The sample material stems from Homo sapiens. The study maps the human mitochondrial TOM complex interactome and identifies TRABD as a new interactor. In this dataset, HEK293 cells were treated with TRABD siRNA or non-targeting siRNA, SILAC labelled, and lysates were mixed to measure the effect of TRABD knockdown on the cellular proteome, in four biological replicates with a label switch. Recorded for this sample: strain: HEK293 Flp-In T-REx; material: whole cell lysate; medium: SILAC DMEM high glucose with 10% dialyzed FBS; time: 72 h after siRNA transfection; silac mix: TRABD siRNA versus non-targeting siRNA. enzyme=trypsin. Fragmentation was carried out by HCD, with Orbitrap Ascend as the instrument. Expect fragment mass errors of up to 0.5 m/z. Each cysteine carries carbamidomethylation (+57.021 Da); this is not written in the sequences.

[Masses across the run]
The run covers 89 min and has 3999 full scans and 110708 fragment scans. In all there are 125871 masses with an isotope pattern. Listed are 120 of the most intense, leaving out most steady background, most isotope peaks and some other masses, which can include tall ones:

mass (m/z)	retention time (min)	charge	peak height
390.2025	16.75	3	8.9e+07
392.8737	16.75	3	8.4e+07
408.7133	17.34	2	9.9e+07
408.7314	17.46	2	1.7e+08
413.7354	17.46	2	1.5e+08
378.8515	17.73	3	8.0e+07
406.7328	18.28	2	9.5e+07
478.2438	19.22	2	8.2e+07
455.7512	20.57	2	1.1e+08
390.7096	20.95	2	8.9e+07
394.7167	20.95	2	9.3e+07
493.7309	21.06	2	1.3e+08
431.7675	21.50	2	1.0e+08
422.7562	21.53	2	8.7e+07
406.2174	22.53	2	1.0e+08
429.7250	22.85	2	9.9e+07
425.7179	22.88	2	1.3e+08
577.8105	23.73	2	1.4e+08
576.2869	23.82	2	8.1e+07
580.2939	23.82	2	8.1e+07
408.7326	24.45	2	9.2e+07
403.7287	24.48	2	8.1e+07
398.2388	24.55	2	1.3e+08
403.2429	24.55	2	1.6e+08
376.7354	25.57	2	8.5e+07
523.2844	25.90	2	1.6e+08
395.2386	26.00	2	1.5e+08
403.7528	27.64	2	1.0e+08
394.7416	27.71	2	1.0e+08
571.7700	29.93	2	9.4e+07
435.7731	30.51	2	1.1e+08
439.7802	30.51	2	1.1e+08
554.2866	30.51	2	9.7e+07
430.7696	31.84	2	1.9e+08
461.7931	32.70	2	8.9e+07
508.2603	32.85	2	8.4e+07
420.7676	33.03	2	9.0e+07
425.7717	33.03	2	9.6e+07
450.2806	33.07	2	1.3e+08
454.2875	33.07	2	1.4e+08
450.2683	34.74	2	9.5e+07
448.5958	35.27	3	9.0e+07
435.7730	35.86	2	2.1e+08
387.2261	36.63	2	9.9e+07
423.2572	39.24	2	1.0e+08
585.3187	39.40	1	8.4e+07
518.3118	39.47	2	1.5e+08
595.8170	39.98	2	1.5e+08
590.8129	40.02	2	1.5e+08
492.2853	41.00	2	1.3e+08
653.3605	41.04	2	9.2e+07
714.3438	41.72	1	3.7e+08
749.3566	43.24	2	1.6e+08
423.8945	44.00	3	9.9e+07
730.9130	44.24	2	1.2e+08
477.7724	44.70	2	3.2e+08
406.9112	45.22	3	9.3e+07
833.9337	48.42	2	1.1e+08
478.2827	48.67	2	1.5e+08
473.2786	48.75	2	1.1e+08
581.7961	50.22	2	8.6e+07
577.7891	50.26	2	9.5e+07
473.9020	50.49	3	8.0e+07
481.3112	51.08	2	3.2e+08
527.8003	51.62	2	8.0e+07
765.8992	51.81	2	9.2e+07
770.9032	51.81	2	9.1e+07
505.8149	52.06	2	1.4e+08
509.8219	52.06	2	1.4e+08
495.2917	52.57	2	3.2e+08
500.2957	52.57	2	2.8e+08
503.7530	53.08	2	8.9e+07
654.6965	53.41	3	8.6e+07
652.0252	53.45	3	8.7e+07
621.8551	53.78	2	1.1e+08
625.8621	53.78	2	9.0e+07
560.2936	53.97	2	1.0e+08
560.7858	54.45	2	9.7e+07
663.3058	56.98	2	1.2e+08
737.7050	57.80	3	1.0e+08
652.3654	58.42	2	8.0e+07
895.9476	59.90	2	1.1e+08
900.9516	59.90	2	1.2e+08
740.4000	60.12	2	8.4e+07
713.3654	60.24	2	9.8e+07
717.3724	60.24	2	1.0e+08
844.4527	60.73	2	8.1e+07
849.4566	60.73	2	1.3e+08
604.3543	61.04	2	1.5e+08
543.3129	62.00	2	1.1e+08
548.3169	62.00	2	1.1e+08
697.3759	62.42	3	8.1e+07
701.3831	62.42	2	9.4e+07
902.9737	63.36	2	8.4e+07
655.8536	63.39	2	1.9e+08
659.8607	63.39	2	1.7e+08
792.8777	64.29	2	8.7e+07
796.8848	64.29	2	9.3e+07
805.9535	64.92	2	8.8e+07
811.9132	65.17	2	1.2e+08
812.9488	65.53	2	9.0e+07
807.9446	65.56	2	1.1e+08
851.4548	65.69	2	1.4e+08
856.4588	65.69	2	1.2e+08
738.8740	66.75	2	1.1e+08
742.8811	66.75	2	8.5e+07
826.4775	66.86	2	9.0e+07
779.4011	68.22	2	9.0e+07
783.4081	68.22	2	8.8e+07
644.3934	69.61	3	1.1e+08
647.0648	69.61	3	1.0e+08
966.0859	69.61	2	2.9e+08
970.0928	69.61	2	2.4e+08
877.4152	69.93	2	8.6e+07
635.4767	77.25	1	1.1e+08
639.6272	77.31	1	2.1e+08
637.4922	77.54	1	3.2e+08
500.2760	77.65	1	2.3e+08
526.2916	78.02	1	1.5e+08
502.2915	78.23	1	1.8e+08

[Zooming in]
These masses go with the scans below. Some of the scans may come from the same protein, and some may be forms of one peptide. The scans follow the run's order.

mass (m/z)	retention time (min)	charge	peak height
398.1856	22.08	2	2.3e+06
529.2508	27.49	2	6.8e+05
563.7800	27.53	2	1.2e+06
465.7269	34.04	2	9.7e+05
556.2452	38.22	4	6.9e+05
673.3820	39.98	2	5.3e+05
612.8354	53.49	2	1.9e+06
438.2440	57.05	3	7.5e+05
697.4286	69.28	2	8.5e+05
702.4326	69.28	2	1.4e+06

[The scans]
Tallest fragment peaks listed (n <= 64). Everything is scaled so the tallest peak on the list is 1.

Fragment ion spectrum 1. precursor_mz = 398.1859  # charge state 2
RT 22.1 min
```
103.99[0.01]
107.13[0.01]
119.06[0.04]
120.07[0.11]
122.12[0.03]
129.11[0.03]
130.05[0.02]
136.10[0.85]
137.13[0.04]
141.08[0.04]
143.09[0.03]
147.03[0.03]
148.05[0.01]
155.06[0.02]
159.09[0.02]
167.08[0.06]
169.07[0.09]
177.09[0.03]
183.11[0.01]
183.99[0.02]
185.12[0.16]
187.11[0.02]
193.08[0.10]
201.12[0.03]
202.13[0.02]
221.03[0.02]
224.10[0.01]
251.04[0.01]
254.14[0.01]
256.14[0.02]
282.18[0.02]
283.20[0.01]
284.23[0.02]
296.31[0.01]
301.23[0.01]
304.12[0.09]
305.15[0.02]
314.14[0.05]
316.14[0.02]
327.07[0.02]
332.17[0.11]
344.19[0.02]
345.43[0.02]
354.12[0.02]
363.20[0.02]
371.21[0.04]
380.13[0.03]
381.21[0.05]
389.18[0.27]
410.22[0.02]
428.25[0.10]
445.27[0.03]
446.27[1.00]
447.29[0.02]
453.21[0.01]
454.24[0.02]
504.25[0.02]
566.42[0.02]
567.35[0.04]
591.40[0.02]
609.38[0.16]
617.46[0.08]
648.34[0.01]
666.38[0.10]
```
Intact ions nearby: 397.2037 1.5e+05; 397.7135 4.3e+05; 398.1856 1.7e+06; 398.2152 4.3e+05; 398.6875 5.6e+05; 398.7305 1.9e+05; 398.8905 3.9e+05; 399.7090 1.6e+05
Peptide candidates:
1. EGYGGFR(+10)	99%
From: Nucleolar RNA helicase 2 (DDX21, Q9NR30)
Labelled peaks: 446.27 = y4, 136.10 = Y immonium, 389.18 = y3 or b4-H2O, 185.12 = y1, 609.38 = y5, 120.07 = F immonium, 332.17 = y2 or b3-H2O, 666.38 = y6, 428.25 = y4-H2O, 169.07 = b2-H2O, 167.08 = y1-H2O, 314.14 = y2-H2O, 371.21 = y3-H2O, 447.29 = y4 13C, 187.11 = b2, 159.09 = a2

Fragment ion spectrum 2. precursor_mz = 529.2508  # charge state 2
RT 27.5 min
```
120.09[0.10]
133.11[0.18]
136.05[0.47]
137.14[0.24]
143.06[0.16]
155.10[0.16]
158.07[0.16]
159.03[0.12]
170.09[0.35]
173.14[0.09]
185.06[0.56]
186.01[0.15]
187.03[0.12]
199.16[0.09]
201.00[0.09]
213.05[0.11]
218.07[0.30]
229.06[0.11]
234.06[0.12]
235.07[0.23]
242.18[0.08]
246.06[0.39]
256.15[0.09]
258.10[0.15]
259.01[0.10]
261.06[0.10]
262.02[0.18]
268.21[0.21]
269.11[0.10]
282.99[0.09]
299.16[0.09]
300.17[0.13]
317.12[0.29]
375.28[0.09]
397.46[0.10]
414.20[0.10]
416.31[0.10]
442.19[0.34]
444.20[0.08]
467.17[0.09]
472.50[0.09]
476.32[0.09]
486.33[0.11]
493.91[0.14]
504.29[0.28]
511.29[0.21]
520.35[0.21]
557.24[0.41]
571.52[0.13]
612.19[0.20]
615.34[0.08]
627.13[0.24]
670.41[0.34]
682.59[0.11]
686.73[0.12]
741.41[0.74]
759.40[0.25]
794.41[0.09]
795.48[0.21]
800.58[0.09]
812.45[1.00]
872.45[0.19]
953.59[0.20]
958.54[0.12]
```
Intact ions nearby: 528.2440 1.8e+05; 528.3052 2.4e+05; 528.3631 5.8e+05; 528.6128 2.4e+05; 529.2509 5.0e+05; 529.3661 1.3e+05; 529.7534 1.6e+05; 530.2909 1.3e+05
Peptide candidates:
1. NMAALDAADR(+10)	99%
From: CDP-diacylglycerol--inositol 3-phosphatidyltransferase (CDIPT, O14735)
Labelled peaks: 812.45 = y8, 741.41 = y7, 185.06 = y1, 557.24 = y5, 246.06 = b2, 442.19 = y4, 670.41 = y6, 218.07 = a2, 317.12 = b3, 520.35 = precursor-H2O 2+, 300.17 = y2, 229.06 = b2-NH3, 794.41 = y8-H2O, 299.16 = b3-H2O

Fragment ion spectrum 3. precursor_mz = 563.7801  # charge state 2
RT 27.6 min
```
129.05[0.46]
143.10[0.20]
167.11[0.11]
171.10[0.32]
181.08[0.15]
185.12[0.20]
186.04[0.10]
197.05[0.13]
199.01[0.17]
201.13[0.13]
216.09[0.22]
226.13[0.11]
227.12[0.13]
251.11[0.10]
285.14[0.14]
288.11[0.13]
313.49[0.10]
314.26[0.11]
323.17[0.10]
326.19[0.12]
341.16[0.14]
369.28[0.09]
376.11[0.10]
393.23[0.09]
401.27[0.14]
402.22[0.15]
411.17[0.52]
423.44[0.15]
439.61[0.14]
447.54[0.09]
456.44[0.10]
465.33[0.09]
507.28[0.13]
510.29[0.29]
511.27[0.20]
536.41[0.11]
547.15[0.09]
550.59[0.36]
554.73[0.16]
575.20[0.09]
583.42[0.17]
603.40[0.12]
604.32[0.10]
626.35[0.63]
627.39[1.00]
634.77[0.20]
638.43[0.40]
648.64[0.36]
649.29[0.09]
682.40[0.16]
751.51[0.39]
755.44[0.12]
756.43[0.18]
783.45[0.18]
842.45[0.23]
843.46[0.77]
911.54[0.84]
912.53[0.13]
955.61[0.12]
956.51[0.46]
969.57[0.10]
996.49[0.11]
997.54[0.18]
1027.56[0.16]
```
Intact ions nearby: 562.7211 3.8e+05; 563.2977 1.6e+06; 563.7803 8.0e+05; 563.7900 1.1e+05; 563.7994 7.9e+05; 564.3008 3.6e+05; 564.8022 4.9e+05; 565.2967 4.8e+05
Peptide candidates:
1. SQCLQVPER(+10)	99%
From: Programmed cell death protein 2-like (PDCD2L, Q9BRP1)
Labelled peaks: 911.54 = y7, 411.17 = y3, 638.43 = y5, 751.51 = y6, 510.29 = y4, 216.09 = b2, 185.12 = y1, 199.01 = b2-NH3, 554.73 = precursor-H2O 2+, 912.53 = y7 13C, 167.11 = y1-H2O, 314.26 = y2, 376.11 = b3, 456.44 = y7 2+, 393.23 = y3-H2O

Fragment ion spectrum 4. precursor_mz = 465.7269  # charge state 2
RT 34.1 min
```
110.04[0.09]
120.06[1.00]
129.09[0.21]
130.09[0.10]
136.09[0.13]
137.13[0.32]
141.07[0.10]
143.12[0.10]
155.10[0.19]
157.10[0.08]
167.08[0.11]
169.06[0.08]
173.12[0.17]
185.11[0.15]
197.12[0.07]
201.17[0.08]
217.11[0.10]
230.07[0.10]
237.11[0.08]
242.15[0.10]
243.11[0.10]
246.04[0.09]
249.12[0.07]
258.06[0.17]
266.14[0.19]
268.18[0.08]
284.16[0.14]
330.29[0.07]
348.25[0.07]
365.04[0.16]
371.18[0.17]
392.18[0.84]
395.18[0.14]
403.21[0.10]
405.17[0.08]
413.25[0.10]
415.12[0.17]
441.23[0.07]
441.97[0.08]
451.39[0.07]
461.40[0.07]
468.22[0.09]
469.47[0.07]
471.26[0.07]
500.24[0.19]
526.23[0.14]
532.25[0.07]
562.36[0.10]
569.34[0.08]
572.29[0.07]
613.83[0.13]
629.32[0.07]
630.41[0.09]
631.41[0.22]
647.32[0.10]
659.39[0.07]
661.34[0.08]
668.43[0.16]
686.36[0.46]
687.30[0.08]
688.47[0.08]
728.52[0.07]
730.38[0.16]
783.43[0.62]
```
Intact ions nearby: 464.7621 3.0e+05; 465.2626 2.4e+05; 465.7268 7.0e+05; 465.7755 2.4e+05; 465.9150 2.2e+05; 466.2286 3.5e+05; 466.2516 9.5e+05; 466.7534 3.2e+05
Peptide candidates:
1. FPCLEEK(+8)	99%
From: RNA cytidine acetyltransferase (NAT10, Q9H0A0)
Labelled peaks: 392.18 = y6 2+, 783.43 = y6, 686.36 = y5, 137.13 = y1-H2O, 155.10 = y1, 500.24 = b4-H2O, 266.14 = y2-H2O, 284.16 = y2, 395.18 = y3-H2O, 526.23 = y4, 647.32 = b5, 217.11 = a2, 413.25 = y3, 405.17 = b3, 687.30 = y5 13C, 629.32 = b5-H2O

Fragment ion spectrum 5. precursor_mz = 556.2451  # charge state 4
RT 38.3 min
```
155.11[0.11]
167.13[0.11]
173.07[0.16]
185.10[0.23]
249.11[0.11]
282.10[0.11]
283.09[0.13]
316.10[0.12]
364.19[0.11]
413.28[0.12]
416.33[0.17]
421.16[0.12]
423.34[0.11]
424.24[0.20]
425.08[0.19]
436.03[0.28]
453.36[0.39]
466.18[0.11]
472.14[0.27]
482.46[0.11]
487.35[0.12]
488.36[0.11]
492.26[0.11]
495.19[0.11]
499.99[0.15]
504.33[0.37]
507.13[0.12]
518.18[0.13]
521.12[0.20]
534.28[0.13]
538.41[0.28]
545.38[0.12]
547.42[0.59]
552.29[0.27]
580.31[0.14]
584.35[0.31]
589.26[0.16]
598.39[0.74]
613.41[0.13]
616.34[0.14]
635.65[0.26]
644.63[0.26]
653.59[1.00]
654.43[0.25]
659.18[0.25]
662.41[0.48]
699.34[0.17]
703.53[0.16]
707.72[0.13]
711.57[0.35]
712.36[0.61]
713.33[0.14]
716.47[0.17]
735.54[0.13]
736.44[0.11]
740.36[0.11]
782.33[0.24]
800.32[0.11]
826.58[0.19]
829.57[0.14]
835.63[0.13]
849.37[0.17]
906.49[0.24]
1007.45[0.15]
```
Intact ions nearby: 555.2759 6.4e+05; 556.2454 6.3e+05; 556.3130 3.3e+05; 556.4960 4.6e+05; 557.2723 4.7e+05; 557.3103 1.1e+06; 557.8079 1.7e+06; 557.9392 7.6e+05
Peptide candidates:
1. YGDSEFTVQSTTGHCVHMR(+10)	99%
From: Heterogeneous nuclear ribonucleoprotein F (HNRNPF, P52597)
Labelled peaks: 598.39 = y10 2+, 712.36 = y5, 662.41 = y11 2+, 453.36 = y3, 504.33 = y8 2+, 711.57 = y12 2+, 552.29 = y4 or b5, 659.18 = b12 2+, 782.33 = b7-H2O, 906.49 = y7, 185.10 = y1, 849.37 = y6, 699.34 = b6, 1007.45 = y8, 713.33 = y5 13C, 534.28 = b5-H2O or y4-H2O, 316.10 = y2, 423.34 = b4, 167.13 = y1-H2O, 800.32 = b7

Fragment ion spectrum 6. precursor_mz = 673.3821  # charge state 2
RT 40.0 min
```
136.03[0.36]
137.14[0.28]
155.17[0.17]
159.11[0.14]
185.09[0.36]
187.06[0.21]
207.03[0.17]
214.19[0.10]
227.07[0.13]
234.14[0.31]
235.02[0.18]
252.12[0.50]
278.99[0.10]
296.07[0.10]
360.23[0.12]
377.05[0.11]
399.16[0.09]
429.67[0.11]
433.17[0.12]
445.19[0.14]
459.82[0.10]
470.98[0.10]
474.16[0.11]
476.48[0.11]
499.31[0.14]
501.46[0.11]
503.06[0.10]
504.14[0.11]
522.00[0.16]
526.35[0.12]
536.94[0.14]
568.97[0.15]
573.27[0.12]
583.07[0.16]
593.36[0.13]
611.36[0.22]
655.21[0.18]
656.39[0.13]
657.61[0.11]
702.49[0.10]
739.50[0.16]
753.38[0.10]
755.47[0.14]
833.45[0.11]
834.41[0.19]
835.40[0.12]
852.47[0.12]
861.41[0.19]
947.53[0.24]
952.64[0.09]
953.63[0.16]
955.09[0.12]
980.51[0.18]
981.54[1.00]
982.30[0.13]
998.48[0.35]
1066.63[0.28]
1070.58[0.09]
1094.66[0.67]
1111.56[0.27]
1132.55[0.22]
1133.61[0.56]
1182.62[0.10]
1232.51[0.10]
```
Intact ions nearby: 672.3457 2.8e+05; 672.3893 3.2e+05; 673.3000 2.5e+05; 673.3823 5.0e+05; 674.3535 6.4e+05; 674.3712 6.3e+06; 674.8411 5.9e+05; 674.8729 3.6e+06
Peptide candidates:
1. R(+10)IPYAPSGEIPK(+8)	99%
From: UDP-glucose 6-dehydrogenase (UGDH, O60701)
Labelled peaks: 981.54 = b9, 1094.66 = b10, 252.12 = y2, 136.03 = Y immonium, 234.14 = y2-H2O, 1066.63 = y10, 611.36 = b5, 834.41 = b8-H2O, 155.17 = y1, 593.36 = b5-H2O, 835.40 = b8-H2O 13C, 852.47 = b8, 360.23 = b3-NH3

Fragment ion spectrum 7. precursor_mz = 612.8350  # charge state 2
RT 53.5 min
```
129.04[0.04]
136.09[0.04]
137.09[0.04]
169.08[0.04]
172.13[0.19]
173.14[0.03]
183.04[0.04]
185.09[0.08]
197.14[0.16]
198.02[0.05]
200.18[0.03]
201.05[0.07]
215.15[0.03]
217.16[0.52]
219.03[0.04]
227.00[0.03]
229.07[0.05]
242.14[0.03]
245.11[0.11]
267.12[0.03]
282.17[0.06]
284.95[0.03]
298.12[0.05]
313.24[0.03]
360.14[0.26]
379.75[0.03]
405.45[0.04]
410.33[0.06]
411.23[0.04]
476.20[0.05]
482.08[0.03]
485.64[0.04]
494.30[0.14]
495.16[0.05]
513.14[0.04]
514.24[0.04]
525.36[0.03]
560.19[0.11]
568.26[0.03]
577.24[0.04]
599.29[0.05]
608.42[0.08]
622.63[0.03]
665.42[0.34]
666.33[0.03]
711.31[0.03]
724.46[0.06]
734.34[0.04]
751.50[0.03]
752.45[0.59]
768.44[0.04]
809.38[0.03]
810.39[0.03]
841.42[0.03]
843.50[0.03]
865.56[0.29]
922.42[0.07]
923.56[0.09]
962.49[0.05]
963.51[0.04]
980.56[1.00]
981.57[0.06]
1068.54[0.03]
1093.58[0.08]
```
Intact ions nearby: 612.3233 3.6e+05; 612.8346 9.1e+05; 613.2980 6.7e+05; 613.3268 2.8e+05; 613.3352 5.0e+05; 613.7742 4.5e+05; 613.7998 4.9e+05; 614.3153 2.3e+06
Peptide candidates:
1. MIDLSGNPVLR(+10)	99%
From: CDP-diacylglycerol--inositol 3-phosphatidyltransferase (CDIPT, O14735)
Labelled peaks: 980.56 = y9, 752.45 = y7, 217.16 = a2, 665.42 = y6, 865.56 = y8, 360.14 = b3, 494.30 = y4, 560.19 = b5, 245.11 = b2, 185.09 = y1, 608.42 = y5, 1093.58 = y10, 981.57 = y9 13C, 599.29 = b6-H2O, 298.12 = y2, 962.49 = y9-H2O, 495.16 = y4 13C, 734.34 = y7-H2O, 810.39 = b8-H2O, 666.33 = y6 13C, 227.00 = b2-H2O

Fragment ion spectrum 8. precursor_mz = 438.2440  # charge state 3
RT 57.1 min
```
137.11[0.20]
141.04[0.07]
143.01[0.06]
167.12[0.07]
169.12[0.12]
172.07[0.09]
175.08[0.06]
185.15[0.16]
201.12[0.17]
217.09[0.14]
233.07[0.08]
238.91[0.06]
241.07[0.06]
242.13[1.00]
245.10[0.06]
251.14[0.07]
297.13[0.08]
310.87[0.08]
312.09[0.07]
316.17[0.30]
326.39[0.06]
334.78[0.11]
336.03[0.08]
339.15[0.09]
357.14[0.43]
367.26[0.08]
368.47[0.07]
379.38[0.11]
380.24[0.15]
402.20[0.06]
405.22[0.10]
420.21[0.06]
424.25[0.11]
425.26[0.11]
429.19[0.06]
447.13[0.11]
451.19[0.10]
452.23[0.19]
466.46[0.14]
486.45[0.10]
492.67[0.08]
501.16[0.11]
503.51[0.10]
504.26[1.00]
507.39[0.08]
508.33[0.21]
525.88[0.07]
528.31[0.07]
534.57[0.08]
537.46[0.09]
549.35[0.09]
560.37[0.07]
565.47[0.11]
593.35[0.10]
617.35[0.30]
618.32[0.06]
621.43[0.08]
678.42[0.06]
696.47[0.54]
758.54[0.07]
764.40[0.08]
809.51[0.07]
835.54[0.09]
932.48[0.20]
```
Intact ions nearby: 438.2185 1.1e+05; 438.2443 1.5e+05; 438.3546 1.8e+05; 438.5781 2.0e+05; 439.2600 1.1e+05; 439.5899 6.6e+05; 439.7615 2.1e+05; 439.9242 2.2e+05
Peptide candidates:
1. MLK(+8)PAFIFDGR(+10)	99%
From: UDP-glucose 6-dehydrogenase (UGDH, O60701)
Labelled peaks: 242.13 = y2, 504.26 = y4, 696.47 = b6, 357.14 = y3, 617.35 = y5, 932.48 = y8, 185.15 = y1, 217.09 = a2, 405.22 = b7 2+, 549.35 = b5, 835.54 = y7, 339.15 = y3-H2O, 764.40 = y6, 525.88 = y9-H2O 2+, 167.12 = y1-H2O, 809.51 = b7, 618.32 = y5 13C, 245.10 = b2, 678.42 = b6-H2O

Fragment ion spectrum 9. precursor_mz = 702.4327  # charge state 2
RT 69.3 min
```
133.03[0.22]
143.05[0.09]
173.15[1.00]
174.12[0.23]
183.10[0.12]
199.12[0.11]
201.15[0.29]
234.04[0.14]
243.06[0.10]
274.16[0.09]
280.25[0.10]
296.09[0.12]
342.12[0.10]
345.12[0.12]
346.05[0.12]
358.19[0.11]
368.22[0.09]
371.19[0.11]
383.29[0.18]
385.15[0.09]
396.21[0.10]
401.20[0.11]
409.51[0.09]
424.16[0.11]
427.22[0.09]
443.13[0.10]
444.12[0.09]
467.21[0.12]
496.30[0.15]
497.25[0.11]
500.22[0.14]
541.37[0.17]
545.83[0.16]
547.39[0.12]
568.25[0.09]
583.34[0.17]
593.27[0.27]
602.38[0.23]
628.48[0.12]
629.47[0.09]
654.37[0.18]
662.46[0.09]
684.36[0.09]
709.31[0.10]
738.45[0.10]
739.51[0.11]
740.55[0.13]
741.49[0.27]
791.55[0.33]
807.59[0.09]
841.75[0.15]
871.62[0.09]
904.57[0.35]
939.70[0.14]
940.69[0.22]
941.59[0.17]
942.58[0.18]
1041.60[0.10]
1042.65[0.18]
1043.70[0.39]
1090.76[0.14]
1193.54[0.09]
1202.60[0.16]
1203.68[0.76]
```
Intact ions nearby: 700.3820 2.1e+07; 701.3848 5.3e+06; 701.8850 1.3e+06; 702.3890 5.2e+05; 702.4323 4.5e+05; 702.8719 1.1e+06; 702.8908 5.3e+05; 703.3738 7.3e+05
Peptide candidates:
1. SLISVIHLITAAR(+10)	99%
From: CDP-diacylglycerol--inositol 3-phosphatidyltransferase (CDIPT, O14735)
Labelled peaks: 173.15 = a2, 1203.68 = y11, 904.57 = y8, 791.55 = y7, 201.15 = b2, 602.38 = y11 2+, 383.29 = b4-H2O, 654.37 = y6, 541.37 = y5, 545.83 = y10 2+, 500.22 = b5, 1090.76 = y10, 296.09 = b3-H2O, 183.10 = b2-H2O, 401.20 = b4, 396.21 = y7 2+

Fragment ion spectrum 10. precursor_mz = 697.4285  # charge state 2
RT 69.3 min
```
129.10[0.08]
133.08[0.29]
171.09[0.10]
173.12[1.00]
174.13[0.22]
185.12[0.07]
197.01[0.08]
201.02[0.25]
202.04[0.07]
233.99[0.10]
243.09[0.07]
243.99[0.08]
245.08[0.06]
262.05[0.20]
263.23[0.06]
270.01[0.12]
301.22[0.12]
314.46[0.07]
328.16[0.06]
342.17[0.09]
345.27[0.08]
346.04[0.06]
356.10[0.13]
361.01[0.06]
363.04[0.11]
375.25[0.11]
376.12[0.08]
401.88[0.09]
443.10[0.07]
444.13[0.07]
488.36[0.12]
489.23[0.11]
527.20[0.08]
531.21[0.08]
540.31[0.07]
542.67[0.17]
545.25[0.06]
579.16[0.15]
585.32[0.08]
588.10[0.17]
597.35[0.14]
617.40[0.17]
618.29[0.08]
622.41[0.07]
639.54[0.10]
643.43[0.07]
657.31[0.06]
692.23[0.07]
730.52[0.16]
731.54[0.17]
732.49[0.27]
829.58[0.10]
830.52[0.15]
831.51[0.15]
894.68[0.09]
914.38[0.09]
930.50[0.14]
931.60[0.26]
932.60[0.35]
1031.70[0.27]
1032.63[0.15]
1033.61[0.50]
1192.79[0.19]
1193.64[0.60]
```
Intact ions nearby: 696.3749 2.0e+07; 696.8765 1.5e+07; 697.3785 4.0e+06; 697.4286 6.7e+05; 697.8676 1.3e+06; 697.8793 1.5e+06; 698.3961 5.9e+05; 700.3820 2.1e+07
Compared with scan 9, this peptide measures about 10.01 Da lighter. The peaks in common include scan 9's b2. Shifted by that mass, divided by the ion's charge: that scan's y5 to 531.21, y8 to 894.68, y11 to 1193.64, y11 2+ to 597.35.
Peptide candidates:
1. SLISVIHLITAAR	85%
From: CDP-diacylglycerol--inositol 3-phosphatidyltransferase (CDIPT, O14735)
Labelled peaks: 173.12 = a2, 1193.64 = y11, 732.49 = b7-H2O, 201.02 = b2, 597.35 = y11 2+, 894.68 = y8, 531.21 = y5

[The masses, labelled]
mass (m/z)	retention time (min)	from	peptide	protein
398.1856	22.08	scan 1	EGYGGFR(+10)	DDX21
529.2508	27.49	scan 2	NMAALDAADR(+10)	CDIPT
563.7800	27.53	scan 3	SQCLQVPER(+10)	PDCD2L
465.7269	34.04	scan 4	FPCLEEK(+8)	NAT10
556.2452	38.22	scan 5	YGDSEFTVQSTTGHCVHMR(+10)	HNRNPF
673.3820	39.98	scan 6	R(+10)IPYAPSGEIPK(+8)	UGDH
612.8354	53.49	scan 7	MIDLSGNPVLR(+10)	CDIPT
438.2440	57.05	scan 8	MLK(+8)PAFIFDGR(+10)	UGDH
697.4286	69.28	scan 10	SLISVIHLITAAR	CDIPT
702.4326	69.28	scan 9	SLISVIHLITAAR(+10)	CDIPT

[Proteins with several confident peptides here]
- Scans 2, 7, 9 and 10: 3 peptides of CDP-diacylglycerol--inositol 3-phosphatidyltransferase (CDIPT, O14735). These scans cover residues 122-132 and 187-209 of its 213 residues.
- Scans 6 and 8: 2 peptides of UDP-glucose 6-dehydrogenase (UGDH, O60701). These scans cover residues 432-442 and 470-481 of its 494 residues.